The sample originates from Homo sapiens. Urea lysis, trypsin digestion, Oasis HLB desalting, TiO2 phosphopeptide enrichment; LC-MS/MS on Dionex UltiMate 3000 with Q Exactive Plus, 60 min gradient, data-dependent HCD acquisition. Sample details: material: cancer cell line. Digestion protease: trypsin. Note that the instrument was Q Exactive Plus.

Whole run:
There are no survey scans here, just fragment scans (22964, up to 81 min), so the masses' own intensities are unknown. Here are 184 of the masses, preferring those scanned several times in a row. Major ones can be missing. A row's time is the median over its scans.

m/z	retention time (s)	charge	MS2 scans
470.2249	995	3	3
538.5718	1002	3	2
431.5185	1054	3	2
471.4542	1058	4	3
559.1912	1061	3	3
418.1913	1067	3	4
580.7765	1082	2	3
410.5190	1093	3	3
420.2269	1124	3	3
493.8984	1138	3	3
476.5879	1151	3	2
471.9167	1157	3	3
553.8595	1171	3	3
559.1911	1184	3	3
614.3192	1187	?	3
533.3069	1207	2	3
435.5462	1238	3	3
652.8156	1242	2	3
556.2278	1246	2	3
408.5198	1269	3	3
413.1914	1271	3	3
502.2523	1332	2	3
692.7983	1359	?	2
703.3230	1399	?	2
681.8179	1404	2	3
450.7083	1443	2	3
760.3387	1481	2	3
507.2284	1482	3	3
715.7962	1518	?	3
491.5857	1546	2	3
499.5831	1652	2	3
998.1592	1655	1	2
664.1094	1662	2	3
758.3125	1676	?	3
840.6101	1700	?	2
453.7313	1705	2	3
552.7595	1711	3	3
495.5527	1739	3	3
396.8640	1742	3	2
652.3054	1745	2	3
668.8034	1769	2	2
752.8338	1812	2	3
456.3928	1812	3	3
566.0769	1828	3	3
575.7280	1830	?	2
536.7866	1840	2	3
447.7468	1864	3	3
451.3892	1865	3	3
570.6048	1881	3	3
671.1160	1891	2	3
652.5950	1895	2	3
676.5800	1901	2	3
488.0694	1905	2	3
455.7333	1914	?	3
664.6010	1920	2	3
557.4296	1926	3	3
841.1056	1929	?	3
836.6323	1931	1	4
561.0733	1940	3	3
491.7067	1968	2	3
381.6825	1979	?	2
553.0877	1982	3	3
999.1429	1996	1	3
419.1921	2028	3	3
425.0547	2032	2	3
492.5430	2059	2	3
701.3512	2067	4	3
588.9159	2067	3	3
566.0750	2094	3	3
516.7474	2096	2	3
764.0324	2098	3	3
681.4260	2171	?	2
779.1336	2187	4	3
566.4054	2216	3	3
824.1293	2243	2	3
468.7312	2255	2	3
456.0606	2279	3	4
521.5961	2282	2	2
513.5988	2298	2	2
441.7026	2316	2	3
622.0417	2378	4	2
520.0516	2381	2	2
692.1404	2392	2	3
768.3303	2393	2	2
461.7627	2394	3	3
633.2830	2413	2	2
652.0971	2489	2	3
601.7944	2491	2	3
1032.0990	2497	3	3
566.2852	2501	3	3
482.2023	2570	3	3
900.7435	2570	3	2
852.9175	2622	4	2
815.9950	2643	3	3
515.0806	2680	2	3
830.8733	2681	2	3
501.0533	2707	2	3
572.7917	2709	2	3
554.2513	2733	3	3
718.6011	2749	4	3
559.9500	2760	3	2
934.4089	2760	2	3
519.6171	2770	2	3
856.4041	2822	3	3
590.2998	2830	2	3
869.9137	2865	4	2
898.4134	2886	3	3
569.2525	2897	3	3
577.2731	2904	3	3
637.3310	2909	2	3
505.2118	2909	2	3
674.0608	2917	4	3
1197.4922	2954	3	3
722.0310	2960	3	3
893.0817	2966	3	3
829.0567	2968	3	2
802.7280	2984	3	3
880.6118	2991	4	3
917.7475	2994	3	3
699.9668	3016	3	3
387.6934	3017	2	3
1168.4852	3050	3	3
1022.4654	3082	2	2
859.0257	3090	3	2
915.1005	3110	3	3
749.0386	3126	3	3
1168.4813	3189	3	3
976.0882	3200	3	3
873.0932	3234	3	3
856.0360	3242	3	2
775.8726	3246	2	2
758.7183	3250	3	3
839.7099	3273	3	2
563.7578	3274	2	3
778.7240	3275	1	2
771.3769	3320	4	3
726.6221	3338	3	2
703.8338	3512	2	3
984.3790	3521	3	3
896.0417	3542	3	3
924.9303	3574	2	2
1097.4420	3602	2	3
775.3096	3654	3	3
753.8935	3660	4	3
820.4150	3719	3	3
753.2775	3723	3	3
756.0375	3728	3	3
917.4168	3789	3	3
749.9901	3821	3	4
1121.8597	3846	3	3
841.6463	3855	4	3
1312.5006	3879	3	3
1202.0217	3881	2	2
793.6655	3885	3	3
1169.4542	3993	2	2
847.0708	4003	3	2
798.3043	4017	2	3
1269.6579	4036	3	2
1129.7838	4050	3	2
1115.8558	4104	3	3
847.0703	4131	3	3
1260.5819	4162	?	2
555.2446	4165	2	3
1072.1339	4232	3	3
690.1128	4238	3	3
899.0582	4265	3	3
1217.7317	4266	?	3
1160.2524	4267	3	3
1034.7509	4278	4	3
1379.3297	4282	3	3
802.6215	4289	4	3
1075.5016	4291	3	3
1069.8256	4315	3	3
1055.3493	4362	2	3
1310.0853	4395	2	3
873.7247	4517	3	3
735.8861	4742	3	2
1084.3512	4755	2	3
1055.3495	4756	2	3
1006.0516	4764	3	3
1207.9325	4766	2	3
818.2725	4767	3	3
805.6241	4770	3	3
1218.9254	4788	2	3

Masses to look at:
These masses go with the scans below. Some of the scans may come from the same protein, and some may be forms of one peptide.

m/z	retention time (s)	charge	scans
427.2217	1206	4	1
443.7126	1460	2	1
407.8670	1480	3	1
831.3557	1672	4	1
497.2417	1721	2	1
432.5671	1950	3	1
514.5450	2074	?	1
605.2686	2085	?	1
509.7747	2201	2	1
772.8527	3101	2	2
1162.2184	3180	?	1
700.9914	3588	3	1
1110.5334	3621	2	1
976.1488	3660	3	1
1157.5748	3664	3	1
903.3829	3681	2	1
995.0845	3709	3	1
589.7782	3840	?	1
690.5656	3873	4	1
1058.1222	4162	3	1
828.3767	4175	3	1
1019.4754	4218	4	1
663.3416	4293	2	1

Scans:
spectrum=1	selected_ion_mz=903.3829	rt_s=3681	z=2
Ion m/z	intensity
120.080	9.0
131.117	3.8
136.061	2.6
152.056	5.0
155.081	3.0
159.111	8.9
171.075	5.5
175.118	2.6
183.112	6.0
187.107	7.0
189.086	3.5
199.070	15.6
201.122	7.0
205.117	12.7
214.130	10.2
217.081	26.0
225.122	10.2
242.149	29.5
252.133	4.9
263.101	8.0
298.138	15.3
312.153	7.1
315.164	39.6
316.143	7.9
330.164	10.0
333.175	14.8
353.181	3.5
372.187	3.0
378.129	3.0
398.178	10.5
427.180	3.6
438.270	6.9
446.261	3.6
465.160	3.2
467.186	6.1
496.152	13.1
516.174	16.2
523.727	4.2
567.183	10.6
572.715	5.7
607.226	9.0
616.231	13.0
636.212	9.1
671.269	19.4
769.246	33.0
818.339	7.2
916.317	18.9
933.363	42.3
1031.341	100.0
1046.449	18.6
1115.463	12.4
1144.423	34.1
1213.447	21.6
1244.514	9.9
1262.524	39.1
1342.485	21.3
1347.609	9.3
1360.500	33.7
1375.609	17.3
Proposed peptides:
- RGS[+79.9663]DASDFDISEIQSV 99%
Explained peaks:
1031.341	b9
933.363	b9-H3PO4
315.164	y3-H2O
1262.524	b12-H3PO4
1144.423	b10
1360.500	b12
769.246	b7
242.149	int. IQ
217.081	int. SE
1213.447	b11-H2O
1342.485	b12-H2O
671.269	b7-H3PO4
916.317	b8
1046.449	b10-H3PO4
1375.609	b13-H3PO4
516.174	b9²⁺
199.070	int. SE-H2O
333.175	y3
496.152	b4
616.231	b11²⁺
205.117	y2
398.178	b4-H3PO4
214.130	b2
330.164	int. ISE
636.212	b6-H2O
120.080	immonium F
607.226	b11-H2O²⁺
263.101	int. DF
818.339	b8-H3PO4
312.153	int. ISE-H2O
201.122	int. IS
187.107	y2-H2O
467.186	b9-H3PO4²⁺
183.112	int. IS-H2O
572.715	b10²⁺
523.727	b10-H3PO4²⁺
446.261	y4
189.086	int. SE-CO
465.160	int. SDFD
378.129	int. DFD

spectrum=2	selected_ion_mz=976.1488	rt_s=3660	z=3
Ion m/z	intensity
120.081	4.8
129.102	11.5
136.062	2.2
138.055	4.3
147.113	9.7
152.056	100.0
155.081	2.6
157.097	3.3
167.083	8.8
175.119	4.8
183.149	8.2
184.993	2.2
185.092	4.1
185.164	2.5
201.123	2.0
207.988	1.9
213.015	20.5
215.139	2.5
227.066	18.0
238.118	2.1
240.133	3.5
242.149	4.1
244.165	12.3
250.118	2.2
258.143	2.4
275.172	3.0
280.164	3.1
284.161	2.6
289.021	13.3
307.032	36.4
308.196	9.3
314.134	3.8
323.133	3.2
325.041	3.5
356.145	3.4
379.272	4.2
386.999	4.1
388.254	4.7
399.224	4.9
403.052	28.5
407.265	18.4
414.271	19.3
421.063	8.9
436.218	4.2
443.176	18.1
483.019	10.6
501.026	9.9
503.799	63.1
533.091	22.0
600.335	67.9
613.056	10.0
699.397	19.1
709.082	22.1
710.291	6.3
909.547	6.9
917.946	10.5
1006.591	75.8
Proposed peptides:
- SPEEPSTPGTVVSS[+79.9663]PSISTPPIVPDIQK 25%
- SPEEPSTPGTVVSSPSIS[+79.9663]TPPIVPDIQK 20%
- SPEEPSTPGTVVS[+79.9663]SPSISTPPIVPDIQK 10%
- SPEEPST[+79.9663]PGTVVSSPSISTPPIVPDIQK 10%
The site of the modification is ambiguous.
Explained peaks for the leading candidate:
1006.591	y9
600.335	y5
503.799	y9²⁺
699.397	y6
407.265	int. PPIV
443.176	b4
129.102	y1-H2O
147.113	y1
308.196	int. PPI
167.083	b2-H2O
909.547	y8
710.291	b7-H2O
399.224	int. ISTP
388.254	y3
185.092	b2
314.134	b3
356.145	int. PEE
157.097	a2
275.172	y2
258.143	y2-NH3

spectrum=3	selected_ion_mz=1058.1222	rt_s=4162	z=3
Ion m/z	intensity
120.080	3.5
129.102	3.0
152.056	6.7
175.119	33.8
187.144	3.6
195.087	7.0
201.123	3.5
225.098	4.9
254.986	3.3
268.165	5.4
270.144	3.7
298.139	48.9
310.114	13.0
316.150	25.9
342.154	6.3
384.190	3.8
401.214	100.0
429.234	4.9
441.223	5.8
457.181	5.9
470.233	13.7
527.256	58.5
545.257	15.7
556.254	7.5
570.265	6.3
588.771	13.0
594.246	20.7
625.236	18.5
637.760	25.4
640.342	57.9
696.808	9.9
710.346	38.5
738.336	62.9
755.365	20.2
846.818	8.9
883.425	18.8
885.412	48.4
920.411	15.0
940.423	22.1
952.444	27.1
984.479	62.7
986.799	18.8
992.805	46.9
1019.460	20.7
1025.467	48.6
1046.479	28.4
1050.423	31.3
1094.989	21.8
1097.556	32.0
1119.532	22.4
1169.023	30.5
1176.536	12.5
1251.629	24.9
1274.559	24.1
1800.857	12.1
Proposed peptides:
- DSLLDGHFVLATLSDTDSHS[+79.9663]QDLGS[+79.9663]PER 98%
Explained peaks:
401.214	y3
738.336	b7
984.479	b9
527.256	y5-H3PO4
640.342	y6-H3PO4
298.139	b3-H2O
1025.467	precursor-H3PO4³⁺
885.412	b8
710.346	a7
175.119	y1
1097.556	b10
1050.423	y9-H3PO4
1169.023	b22-H3PO4²⁺
316.150	b3
637.760	y11-H3PO4²⁺
1251.629	b12-H2O
1274.559	b23²⁺
594.246	y10-H3PO4²⁺
755.365	y7-H3PO4
883.425	y8-H3PO4
625.236	y5
470.233	y4-H3PO4
310.114	int. DGH
1800.857	b17
846.818	y15-H3PO4²⁺
195.087	int. GH
342.154	int. GHF
457.181	int. DGHF
441.223	int. GHFV
225.098	int. SH
429.234	b4
384.190	y3-NH3
201.123	int. SL
120.080	immonium F

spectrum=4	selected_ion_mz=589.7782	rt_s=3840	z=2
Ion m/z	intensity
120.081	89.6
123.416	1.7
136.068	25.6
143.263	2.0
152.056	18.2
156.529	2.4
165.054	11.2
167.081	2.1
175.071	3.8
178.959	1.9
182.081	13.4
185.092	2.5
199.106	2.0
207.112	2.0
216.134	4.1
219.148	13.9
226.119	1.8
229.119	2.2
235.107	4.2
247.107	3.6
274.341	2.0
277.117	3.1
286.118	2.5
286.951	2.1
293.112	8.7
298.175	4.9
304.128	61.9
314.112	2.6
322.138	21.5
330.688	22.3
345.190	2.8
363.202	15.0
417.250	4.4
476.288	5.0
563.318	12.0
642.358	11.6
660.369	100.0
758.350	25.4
Proposed peptides:
- SSFVPSLFS[+79.9663]K 99%
Explained peaks:
660.369	y6-H3PO4
120.081	immonium F
304.128	b3-H2O
758.350	y6
330.688	y6-H3PO4²⁺
322.138	b3
363.202	y3-H3PO4
563.318	y5-H3PO4
476.288	y4-H3PO4
298.175	int. PSL
235.107	int. SF
216.134	y2-H3PO4
175.071	b2
314.112	y2
185.092	int. PS
167.081	int. PS-H2O
207.112	int. SF-CO

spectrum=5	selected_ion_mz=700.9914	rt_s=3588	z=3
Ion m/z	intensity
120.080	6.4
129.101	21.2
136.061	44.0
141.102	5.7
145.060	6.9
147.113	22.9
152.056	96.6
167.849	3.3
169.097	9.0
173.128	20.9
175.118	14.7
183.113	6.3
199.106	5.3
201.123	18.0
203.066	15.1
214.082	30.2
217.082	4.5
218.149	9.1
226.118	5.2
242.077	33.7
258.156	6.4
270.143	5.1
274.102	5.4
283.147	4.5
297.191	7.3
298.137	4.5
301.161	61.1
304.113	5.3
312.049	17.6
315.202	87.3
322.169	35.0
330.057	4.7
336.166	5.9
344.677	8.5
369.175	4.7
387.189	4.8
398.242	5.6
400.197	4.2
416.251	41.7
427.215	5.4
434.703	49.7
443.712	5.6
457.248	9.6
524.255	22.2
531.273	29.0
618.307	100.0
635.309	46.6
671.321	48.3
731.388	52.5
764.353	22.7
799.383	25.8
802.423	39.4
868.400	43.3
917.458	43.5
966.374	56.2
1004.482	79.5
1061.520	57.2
Proposed peptides: unknown

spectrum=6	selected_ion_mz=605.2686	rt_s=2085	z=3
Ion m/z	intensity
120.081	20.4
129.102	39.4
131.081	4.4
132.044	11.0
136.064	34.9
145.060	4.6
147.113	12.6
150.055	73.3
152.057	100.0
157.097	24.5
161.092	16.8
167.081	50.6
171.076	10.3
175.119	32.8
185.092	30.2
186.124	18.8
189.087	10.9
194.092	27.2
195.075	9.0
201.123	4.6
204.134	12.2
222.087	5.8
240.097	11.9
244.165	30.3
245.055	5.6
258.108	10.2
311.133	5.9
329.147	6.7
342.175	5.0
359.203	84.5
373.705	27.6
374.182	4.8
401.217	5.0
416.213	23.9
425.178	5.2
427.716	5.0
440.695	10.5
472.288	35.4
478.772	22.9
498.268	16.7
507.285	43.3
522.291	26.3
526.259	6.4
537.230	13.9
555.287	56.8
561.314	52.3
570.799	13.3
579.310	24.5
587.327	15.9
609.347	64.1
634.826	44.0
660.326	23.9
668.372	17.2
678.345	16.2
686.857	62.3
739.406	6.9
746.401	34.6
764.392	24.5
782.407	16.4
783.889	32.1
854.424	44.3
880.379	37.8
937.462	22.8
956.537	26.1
Proposed peptides:
- T[+79.9663]LS[+79.9663]DPPSPLPHGPPNK 60%
- T[+79.9663]LSDPPS[+79.9663]PLPHGPPNK 20%
- TLS[+79.9663]DPPS[+79.9663]PLPHGPPNK 10%
The site of the modification is ambiguous.
Explained peaks for the leading candidate:
129.102	y1-H2O
746.401	y7
373.705	y7²⁺
522.291	y10²⁺
956.537	y9
478.772	y9²⁺
147.113	y1
131.081	y2²⁺

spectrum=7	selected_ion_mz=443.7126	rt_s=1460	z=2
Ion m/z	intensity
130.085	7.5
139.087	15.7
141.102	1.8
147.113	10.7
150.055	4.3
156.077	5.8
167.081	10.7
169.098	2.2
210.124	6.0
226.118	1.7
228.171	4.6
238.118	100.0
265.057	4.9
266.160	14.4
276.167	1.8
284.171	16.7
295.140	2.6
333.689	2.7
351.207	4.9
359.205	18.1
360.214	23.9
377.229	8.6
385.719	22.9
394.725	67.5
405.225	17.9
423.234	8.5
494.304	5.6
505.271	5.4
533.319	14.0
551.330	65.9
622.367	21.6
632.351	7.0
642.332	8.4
Proposed peptides:
- S[+79.9663]PAGPLHK 99%
Explained peaks:
238.118	b3-H3PO4
394.725	precursor-H3PO4²⁺
551.330	y5
360.214	y7²⁺
622.367	y6
405.225	int. GPLH
284.171	y2
266.160	y2-H2O
167.081	b2-H3PO4
147.113	y1
642.332	b7-H3PO4
130.085	y1-NH3
494.304	y4
505.271	b6-H3PO4
265.057	b2
295.140	b4-H3PO4
169.098	int. PA
141.102	int. PA-CO
276.167	y5²⁺
226.118	int. PAG

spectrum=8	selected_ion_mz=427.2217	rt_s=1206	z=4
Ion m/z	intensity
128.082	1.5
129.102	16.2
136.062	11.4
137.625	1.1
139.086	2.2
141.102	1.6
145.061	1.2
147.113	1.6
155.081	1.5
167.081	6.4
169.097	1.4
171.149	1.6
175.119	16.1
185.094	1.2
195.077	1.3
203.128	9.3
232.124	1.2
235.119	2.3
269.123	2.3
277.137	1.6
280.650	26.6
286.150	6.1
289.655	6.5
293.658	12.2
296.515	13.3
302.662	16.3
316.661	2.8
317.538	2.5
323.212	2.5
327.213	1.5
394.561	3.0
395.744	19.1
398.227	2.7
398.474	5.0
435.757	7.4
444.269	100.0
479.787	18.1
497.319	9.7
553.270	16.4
Proposed peptides:
- ERPTS[+79.9663]PAPHRPPKR 80%
- ERPT[+79.9663]SPAPHRPPKR 20%
The site of the modification is ambiguous.
Explained peaks for the leading candidate:
444.269	y7²⁺
395.744	y6²⁺
479.787	y8²⁺
553.270	b5-H3PO4
175.119	y1
296.515	y7³⁺
497.319	y4
435.757	y7-NH3²⁺
286.150	b2
235.119	int. PH
269.123	b2-NH3
141.102	int. PA-CO
277.137	b5-H3PO4²⁺
327.213	y5²⁺
169.097	int. PA

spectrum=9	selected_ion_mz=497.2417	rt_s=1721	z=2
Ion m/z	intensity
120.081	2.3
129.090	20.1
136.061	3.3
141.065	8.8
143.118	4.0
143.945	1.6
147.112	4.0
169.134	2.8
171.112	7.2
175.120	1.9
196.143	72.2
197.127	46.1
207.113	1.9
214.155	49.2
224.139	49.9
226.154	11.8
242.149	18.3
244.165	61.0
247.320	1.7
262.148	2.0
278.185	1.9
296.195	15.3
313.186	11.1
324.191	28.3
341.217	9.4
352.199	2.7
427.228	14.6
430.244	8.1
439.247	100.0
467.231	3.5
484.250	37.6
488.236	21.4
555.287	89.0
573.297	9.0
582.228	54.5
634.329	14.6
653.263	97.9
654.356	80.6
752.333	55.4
Proposed peptides:
- QLVAGNS[+79.9663]PK 99%
Explained peaks:
653.263	y6
555.287	y6-H3PO4
654.356	y7-H3PO4
244.165	y2
752.333	y7
582.228	y5
224.139	b2-H2O
214.155	a2
484.250	y5-H3PO4
324.191	b3-NH3
488.236	precursor-H2O²⁺
242.149	b2
427.228	y4-H3PO4
226.154	y2-H2O
313.186	y3-H3PO4
341.217	b3
171.112	int. VA
143.118	int. VA-CO
147.112	y1

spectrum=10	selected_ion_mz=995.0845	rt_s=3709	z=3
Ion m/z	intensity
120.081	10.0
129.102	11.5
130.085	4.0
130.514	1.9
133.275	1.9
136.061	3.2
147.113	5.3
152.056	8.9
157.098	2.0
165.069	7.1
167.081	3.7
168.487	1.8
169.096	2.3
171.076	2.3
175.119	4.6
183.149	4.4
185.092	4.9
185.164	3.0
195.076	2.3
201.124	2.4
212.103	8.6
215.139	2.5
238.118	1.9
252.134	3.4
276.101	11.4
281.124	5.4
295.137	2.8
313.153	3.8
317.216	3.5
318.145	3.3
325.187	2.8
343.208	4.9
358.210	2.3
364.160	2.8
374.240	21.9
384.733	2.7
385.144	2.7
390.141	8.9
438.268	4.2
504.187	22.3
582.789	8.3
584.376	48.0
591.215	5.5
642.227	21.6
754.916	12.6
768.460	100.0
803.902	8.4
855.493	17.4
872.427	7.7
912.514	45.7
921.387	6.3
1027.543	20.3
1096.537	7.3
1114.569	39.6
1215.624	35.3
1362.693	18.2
Proposed peptides:
- M[+15.9949]QNNSS[+79.9663]PSIS[+79.9663]PNTSFTSDGSPSPLGGIK 50%
- M[+15.9949]QNNSS[+79.9663]PSISPNTS[+79.9663]FTSDGSPSPLGGIK 10%
- M[+15.9949]QNNSS[+79.9663]PSISPNT[+79.9663]SFTSDGSPSPLGGIK 10%
- M[+15.9949]QNNSSPS[+79.9663]IS[+79.9663]PNTSFTSDGSPSPLGGIK 5%
The site of the modification is ambiguous.
Explained peaks for the leading candidate:
768.460	y8
584.376	y6
912.514	y10
1114.569	y12
1215.624	y13
504.187	b4
374.240	y4
1027.543	y11
1362.693	y14
855.493	y9
129.102	y1-H2O
276.101	b2
120.081	immonium F
390.141	b3
212.103	b2-CH4SO
872.427	y18-H2O²⁺
591.215	b5
147.113	y1
185.092	int. PS
438.268	int. PLGGI
130.085	y1-NH3
313.153	int. PNT
167.081	int. PS-H2O
317.216	y3
325.187	int. PLGG
295.137	int. PNT-H2O
384.733	y8²⁺
201.124	int. SI
157.098	int. PS-CO

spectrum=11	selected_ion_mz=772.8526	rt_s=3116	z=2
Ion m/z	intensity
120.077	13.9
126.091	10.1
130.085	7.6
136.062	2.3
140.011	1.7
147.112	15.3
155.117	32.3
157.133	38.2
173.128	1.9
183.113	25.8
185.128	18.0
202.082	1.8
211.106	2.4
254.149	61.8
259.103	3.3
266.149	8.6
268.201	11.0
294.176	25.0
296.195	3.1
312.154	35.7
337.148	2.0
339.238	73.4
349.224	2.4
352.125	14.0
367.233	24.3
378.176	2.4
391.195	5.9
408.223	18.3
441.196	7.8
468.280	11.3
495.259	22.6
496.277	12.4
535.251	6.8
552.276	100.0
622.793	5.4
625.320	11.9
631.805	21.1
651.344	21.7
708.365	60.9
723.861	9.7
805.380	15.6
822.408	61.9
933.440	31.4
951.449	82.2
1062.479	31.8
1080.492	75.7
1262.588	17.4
Proposed peptides:
- ALS[+79.9663]LEENGVGSNFK 99%
Explained peaks:
552.276	y5
951.449	y9
1080.492	y10
822.408	y8
254.149	b3-H3PO4
708.365	y7
157.133	a2
1062.479	y10-H2O
933.440	y9-H2O
367.233	b4-H3PO4
495.259	y4
651.344	y6
631.805	y12-H3PO4²⁺
408.223	y3
185.128	b2
1262.588	y12-H3PO4
805.380	y8-NH3
147.112	y1
352.125	b3
496.277	b5-H3PO4
625.320	b6-H3PO4
723.861	precursor-H3PO4²⁺
130.085	y1-NH3
535.251	y5-NH3
391.195	y3-NH3
259.103	int. GSN
202.082	int. SN

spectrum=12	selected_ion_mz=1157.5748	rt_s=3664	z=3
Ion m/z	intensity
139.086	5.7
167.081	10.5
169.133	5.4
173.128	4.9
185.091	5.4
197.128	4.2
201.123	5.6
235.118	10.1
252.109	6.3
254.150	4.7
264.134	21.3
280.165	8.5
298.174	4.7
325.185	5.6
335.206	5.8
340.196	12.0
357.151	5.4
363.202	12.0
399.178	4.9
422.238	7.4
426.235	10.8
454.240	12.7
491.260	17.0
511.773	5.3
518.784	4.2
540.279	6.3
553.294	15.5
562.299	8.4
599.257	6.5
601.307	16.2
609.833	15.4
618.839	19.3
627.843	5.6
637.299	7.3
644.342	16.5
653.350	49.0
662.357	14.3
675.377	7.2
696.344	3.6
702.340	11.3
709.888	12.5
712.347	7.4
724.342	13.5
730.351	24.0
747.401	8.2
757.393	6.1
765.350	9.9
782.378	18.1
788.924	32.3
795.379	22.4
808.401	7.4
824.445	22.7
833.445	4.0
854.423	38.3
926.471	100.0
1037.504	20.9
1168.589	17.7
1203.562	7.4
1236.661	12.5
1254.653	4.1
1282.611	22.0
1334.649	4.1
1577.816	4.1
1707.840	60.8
Proposed peptides:
- S[+79.9663]PPVQPHTPVTISLGTAPSLQNNQPVEFNHAI 75%
- SPPVQPHT[+79.9663]PVTISLGTAPSLQNNQPVEFNHAI 25%
The site of the modification is ambiguous.
Explained peaks for the leading candidate:
926.471	y8
1707.840	y15
854.423	y15²⁺
730.351	y6
1282.611	y11
264.134	b3-H3PO4
1037.504	y9-NH3
618.839	b12-H3PO4²⁺
491.260	b5-H3PO4
601.307	y5
662.357	b13-H3PO4²⁺
724.342	int. PVEFNH
454.240	y4
1236.661	b12-H3PO4
340.196	y3
363.202	b4-H3PO4
702.340	b13-H2O²⁺
426.235	int. PSLQ
167.081	b2-H3PO4
235.118	int. PH
280.165	int. TPV-H2O
562.299	b11-H3PO4²⁺
747.401	b15-H3PO4²⁺
1203.562	b11-H2O
422.238	int. PPVQ
252.109	int. NH
540.279	int. PSLQN
201.123	int. VT
325.185	int. PVQ
185.091	int. PS
357.151	int. QNN
169.133	int. PV-CO
511.773	b10-H3PO4²⁺
399.178	int. FNH
173.128	int. VT-CO
298.174	int. TPV
197.128	int. PV
1334.649	b12
833.445	b17-H3PO4²⁺

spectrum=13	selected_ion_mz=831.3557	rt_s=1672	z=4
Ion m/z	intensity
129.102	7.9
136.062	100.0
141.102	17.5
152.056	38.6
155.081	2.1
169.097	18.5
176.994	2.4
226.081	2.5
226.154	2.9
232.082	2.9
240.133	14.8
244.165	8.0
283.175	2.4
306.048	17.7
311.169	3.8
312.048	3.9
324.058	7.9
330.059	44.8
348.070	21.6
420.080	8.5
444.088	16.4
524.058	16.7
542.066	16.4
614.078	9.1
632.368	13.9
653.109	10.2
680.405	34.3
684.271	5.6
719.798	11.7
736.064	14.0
Proposed peptides:
- APAAS[+79.9663]EGN[+0.9840]HTDGAEEAAGSC[+57.0215]AQAPSHSPPNKPK 30%
- APAASEGNHTDGAEEAAGSC[+57.0215]AQAPSHS[+79.9663]PPNKPK isolated at M+1 15%
- APAAS[+79.9663]EGNHTDGAEEAAGSC[+57.0215]AQ[+0.9840]APSHSPPNKPK 5%
Explained peaks for the leading candidate:
680.405	y6
169.097	b2
141.102	a2
240.133	b3
244.165	y2
129.102	y1-H2O
311.169	b4
226.154	y2-H2O
283.175	a4

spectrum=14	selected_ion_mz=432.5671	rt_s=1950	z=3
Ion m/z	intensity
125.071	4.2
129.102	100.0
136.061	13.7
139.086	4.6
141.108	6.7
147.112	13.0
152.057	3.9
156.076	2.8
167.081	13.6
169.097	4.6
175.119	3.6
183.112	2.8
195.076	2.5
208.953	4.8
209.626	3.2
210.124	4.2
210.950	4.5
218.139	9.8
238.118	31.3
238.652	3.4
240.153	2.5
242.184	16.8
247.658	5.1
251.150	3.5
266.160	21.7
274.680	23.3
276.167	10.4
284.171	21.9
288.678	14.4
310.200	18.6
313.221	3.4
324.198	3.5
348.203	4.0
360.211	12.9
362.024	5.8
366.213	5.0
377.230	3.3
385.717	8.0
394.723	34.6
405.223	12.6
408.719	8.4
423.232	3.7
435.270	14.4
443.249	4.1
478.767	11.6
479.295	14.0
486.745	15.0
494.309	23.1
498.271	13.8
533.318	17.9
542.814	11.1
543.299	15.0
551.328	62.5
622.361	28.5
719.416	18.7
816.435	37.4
Relative to scan 7, this peptide measures about 409.27 Da heavier. Recurring here: that scan's y1, y2, y4, y5, y5²⁺, y6 and y7²⁺.
Proposed peptides:
- LKAPS[+79.9663]PAGPLHK 99%
Explained peaks:
129.102	y1-H2O
551.328	y5
394.723	y8-H3PO4²⁺
622.361	y6
494.309	y4
284.171	y2
266.160	y2-H2O
719.416	y7
242.184	b2
288.678	b6-H3PO4²⁺
479.295	b5-H3PO4
147.112	y1
360.211	y7²⁺
405.223	int. GPLH
478.767	y10-H3PO4²⁺
542.814	y11-H3PO4²⁺
276.167	y5²⁺
247.658	y4²⁺
169.097	int. AP
443.249	y9-H3PO4²⁺
348.203	int. PLH
251.150	int. LH
324.198	b7-H3PO4²⁺
313.221	b3
240.153	b5-H3PO4²⁺

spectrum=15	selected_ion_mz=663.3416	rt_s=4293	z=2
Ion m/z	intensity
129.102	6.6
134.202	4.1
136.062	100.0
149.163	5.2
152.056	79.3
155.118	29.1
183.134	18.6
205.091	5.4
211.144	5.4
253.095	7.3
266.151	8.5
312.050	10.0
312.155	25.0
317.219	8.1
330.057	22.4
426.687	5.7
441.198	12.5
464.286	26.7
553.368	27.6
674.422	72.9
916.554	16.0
Proposed peptides:
- S[+79.9663]IEEIPIFGLK 99%
Explained peaks:
674.422	y6
464.286	y4
312.155	b3-H3PO4
916.554	y8
441.198	b4-H3PO4
317.219	y3
253.095	a2
129.102	y1-H2O

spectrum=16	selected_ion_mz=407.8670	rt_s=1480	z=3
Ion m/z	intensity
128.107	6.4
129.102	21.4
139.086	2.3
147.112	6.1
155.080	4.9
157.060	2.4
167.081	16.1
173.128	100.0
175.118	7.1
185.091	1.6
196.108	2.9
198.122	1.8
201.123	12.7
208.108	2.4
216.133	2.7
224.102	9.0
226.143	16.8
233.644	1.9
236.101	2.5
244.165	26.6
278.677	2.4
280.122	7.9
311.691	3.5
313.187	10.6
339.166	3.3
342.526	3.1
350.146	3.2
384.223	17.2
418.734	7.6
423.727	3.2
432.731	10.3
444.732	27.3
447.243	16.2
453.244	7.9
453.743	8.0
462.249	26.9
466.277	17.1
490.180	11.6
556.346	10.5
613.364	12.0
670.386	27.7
Proposed peptides:
- SLSS[+79.9663]PGGPSKPK 95%
Explained peaks:
173.128	a2
670.386	y7
462.249	y10-H3PO4²⁺
244.165	y2
129.102	y1-H2O
384.223	y8²⁺
167.081	int. PS-H2O
201.123	b2
613.364	y6
313.187	int. PSK
556.346	y5
418.734	y9-H3PO4²⁺
147.112	y1
155.080	int. PG
216.133	int. SK
278.677	y5²⁺
198.122	int. SK-H2O
185.091	int. PS

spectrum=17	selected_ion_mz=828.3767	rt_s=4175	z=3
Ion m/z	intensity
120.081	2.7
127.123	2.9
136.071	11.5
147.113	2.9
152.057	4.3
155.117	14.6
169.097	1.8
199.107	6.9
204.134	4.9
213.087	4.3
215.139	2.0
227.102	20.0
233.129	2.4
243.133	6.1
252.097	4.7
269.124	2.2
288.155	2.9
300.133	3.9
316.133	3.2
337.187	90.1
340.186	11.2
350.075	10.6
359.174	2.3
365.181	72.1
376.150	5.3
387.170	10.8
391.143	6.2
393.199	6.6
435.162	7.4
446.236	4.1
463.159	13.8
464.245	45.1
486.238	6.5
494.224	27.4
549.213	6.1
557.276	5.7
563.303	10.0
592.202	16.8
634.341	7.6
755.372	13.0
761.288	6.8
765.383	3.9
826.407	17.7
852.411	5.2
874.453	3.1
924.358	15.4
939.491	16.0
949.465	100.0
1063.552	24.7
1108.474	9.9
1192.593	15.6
Proposed peptides: none found

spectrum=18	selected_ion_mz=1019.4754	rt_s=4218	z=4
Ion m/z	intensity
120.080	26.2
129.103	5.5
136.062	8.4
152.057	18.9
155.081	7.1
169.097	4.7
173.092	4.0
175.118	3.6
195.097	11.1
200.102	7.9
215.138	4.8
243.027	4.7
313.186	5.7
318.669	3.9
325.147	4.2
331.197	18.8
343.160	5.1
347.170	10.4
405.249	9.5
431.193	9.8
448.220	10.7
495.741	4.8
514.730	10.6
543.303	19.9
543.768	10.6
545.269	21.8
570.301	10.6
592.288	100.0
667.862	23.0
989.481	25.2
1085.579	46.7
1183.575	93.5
Proposed peptides:
- QAFTPSSTMMEVFLQEKS[+79.9663]PAVATSTAAPPPPSS[+79.9663]PLPSK 25%
- QAFTPSS[+79.9663]TMMEVFLQEKSPAVATSTAAPPPPSS[+79.9663]PLPSK 5%
- QAFTPS[+79.9663]STMMEVFLQEKSPAVATSTAAPPPPSS[+79.9663]PLPSK 5%
- QAFTPSSTMMEVFLQEKSPAVATS[+79.9663]TAAPPPPSS[+79.9663]PLPSK 5%
The site of the modification is ambiguous.
Explained peaks for the leading candidate:
592.288	y11²⁺
1183.575	y11
1085.579	y11-H3PO4
120.080	immonium F
989.481	y9
545.269	b5
543.303	y11-H3PO4²⁺
331.197	y3
448.220	b4
543.768	y10²⁺
347.170	b3
431.193	b4-NH3
200.102	b2
155.081	int. AT-H2O
313.186	y3-H2O
129.103	y1-H2O
169.097	int. PA
173.092	int. AT

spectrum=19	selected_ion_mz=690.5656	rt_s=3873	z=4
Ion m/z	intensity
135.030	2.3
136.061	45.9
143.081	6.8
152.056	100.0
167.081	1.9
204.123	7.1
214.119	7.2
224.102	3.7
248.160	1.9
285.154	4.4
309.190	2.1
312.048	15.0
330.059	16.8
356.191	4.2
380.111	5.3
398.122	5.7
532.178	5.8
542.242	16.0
Proposed peptides:
- AAAAAAAATMALAAPSS[+79.9663]PTPES[+79.9663]PTMLTK 25%
- AAAAAAAATMALAAPSSPT[+79.9663]PES[+79.9663]PTMLTK 5%
- AAAAAAAATMALAAPS[+79.9663]SPTPES[+79.9663]PTMLTK 5%
- AAAAAAAAT[+79.9663]MALAAPSSPTPES[+79.9663]PTMLTK 5%
The site of the modification is ambiguous.
Explained peaks for the leading candidate:
542.242	y9²⁺
214.119	b3
143.081	b2
285.154	b4
356.191	b5
248.160	y2

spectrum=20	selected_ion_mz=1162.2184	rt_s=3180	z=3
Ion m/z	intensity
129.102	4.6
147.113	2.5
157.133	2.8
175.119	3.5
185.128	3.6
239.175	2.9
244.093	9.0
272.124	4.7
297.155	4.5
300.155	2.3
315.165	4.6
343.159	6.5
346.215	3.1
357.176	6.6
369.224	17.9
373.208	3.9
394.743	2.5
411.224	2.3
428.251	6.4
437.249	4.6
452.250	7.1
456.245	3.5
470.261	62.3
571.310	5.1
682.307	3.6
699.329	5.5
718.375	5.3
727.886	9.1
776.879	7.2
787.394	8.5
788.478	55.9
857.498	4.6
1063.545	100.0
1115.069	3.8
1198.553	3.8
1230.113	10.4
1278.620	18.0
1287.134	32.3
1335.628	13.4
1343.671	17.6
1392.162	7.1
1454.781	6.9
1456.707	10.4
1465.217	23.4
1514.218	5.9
Proposed peptides:
- IADGVNEINTENM[+15.9949]VSSIEPEKQDS[+79.9663]PPPKPPR 90%
Explained peaks:
788.478	y7
369.224	y3
727.886	y13-H3PO4²⁺
244.093	int. ADG
776.879	y13²⁺
1454.781	y13-H3PO4
357.176	b4
343.159	int. VNE
428.251	a5
699.329	b7
272.124	int. DGV
857.498	y8-H3PO4
1198.553	y10
185.128	b2
682.307	b7-NH3
175.119	y1
456.245	b5
346.215	y6²⁺
157.133	a2
394.743	y7²⁺
300.155	b3

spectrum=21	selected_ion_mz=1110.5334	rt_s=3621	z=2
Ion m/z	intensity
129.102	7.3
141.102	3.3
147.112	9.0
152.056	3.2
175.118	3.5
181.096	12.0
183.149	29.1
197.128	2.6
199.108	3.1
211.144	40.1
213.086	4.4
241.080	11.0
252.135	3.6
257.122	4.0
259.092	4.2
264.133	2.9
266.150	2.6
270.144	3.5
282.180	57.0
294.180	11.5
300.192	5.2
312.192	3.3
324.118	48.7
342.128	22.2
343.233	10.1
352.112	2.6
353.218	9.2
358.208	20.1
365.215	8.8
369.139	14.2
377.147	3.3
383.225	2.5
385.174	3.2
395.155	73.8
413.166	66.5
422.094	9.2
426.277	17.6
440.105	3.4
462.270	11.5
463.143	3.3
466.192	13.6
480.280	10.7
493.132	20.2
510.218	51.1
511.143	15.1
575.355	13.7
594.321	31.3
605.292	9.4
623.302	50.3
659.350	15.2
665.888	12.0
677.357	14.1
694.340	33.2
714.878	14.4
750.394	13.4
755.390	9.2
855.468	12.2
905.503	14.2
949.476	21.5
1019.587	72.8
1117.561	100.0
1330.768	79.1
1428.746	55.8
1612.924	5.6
Proposed peptides:
- [+42.0106]-S[+79.9663]ETAPLAPTIPAPAEKT[+79.9663]PVK 75%
- [+42.0106]-SET[+79.9663]APLAPTIPAPAEKT[+79.9663]PVK 25%
The site of the modification is ambiguous.
Explained peaks for the leading candidate:
1117.561	y10
1330.768	y13-H3PO4
1019.587	y10-H3PO4
413.166	b4-H3PO4
282.180	int. APL
1428.746	y13
510.218	b5-H3PO4
623.302	b6-H3PO4
211.144	int. PL
694.340	b7-H3PO4
594.321	int. PAPAEK
183.149	int. PL-CO
342.128	b3-H3PO4
949.476	y8
493.132	b4-H2O
511.143	b4
714.878	y13²⁺
750.394	y14²⁺
855.468	y16²⁺
181.096	int. PT-H2O
665.888	y13-H3PO4²⁺
294.180	int. PTI-H2O
241.080	b2-H3PO4
480.280	int. PLAPT
343.233	y3
353.218	int. APLA
422.094	b3-H2O
147.112	y1
129.102	y1-H2O
252.135	int. TAP-H2O
270.144	int. TAP
440.105	b3
312.192	int. PTI
199.108	int. PT
197.128	int. PV
266.150	int. PAP
383.225	int. TAPL

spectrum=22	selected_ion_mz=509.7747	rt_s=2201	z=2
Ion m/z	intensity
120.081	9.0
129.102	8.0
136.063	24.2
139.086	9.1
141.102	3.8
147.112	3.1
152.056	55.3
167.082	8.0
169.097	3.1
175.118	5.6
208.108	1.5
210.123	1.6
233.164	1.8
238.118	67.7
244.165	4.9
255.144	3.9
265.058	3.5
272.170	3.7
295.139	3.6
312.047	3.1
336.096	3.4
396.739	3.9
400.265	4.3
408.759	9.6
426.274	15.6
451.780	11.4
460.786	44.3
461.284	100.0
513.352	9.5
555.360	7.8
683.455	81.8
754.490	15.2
Proposed peptides:
- S[+79.9663]PAGLLRPK 99%
Explained peaks:
683.455	y6
238.118	b3-H3PO4
460.786	precursor-H3PO4²⁺
426.274	y8²⁺
754.490	y7
513.352	y4
129.102	y1-H2O
167.082	b2-H3PO4
244.165	y2
400.265	y3
141.102	int. PA-CO
295.139	b4-H3PO4
265.058	b2
336.096	b3
169.097	int. PA
147.112	y1

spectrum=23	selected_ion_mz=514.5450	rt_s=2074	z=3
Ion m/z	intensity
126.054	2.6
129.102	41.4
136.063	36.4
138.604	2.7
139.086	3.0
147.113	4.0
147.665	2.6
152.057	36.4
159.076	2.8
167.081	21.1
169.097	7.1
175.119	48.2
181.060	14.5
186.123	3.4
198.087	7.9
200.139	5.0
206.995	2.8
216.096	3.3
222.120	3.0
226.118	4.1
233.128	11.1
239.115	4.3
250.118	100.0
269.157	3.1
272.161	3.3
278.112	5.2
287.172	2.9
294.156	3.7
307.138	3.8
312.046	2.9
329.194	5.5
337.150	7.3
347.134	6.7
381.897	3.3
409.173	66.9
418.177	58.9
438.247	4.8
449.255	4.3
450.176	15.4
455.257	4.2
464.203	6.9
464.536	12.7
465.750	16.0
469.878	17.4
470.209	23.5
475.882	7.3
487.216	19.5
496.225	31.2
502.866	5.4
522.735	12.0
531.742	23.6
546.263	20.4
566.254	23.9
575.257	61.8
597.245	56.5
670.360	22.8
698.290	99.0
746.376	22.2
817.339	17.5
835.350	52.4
Proposed peptides:
- QS[+79.9663]PSAGVHTFC[+57.0215]DR 70%
- QSPS[+79.9663]AGVHTFC[+57.0215]DR 25%
The site of the modification is ambiguous.
Explained peaks for the leading candidate:
698.290	y5
409.173	y6-H2O²⁺
575.257	y10²⁺
418.177	y6²⁺
597.245	y4
835.350	y6
175.119	y1
496.225	y8²⁺
566.254	y10-H2O²⁺
531.742	y9²⁺
487.216	y8-H2O²⁺
817.339	y6-H2O
450.176	y3
522.735	y9-H2O²⁺
198.087	b2-H3PO4
239.115	int. HT
294.156	int. GVH
216.096	int. SAG
159.076	int. SA

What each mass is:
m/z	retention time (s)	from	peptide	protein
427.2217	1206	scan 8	ERPTS[+79.9663]PAPHRPPKR (site uncertain)	SIRT6
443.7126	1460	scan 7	S[+79.9663]PAGPLHK	CEBPE
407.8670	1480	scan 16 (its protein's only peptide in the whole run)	SLSS[+79.9663]PGGPSKPK	ASPSCR1 (rests on one peptide)
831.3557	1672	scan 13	APAAS[+79.9663]EGN[+0.9840]HTDGAEEAAGSC[+57.0215]AQAPSHSPPNKPK (only a guess)	BAP1, if the peptide is right
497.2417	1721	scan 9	QLVAGNS[+79.9663]PK	RRP36
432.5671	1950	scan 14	LKAPS[+79.9663]PAGPLHK	CEBPE
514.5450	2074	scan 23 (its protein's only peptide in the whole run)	QS[+79.9663]PSAGVHTFC[+57.0215]DR (site uncertain)	WDTC1 (rests on one peptide)
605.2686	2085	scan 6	T[+79.9663]LS[+79.9663]DPPSPLPHGPPNK (site uncertain)	ASAP1
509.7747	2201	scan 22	S[+79.9663]PAGLLRPK	TNRC18
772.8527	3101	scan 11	ALS[+79.9663]LEENGVGSNFK	DOCK8
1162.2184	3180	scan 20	IADGVNEINTENM[+15.9949]VSSIEPEKQDS[+79.9663]PPPKPPR	PTPN12
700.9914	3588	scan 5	not assigned	-
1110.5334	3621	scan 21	[+42.0106]-S[+79.9663]ETAPLAPTIPAPAEKT[+79.9663]PVK (site uncertain)	H1-3
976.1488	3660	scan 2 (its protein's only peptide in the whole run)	SPEEPSTPGTVVSS[+79.9663]PSISTPPIVPDIQK (only a guess)	PCF11, if the peptide is right (rests on one peptide)
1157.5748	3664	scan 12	S[+79.9663]PPVQPHTPVTISLGTAPSLQNNQPVEFNHAI (site uncertain)	SIN3A
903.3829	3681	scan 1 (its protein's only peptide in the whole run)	RGS[+79.9663]DASDFDISEIQSV	DST (rests on one peptide)
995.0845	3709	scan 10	M[+15.9949]QNNSS[+79.9663]PSIS[+79.9663]PNTSFTSDGSPSPLGGIK (only a guess)	XRN2, if the peptide is right
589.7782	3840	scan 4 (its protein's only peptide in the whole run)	SSFVPSLFS[+79.9663]K	CASP7 (rests on one peptide)
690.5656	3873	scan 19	AAAAAAAATMALAAPSS[+79.9663]PTPES[+79.9663]PTMLTK (only a guess)	INCENP, if the peptide is right
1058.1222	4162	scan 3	DSLLDGHFVLATLSDTDSHS[+79.9663]QDLGS[+79.9663]PER	RAD9A
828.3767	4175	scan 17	not assigned	-
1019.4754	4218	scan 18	QAFTPSSTMMEVFLQEKS[+79.9663]PAVATSTAAPPPPSS[+79.9663]PLPSK (only a guess)	UBAP2L, if the peptide is right
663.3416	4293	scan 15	S[+79.9663]IEEIPIFGLK	CPSF6

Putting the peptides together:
- Scans 7 and 14: 2 peptides of CCAAT/enhancer-binding protein epsilon (CEBPE, Q15744). These scans cover residues 184-195 of its 281 residues.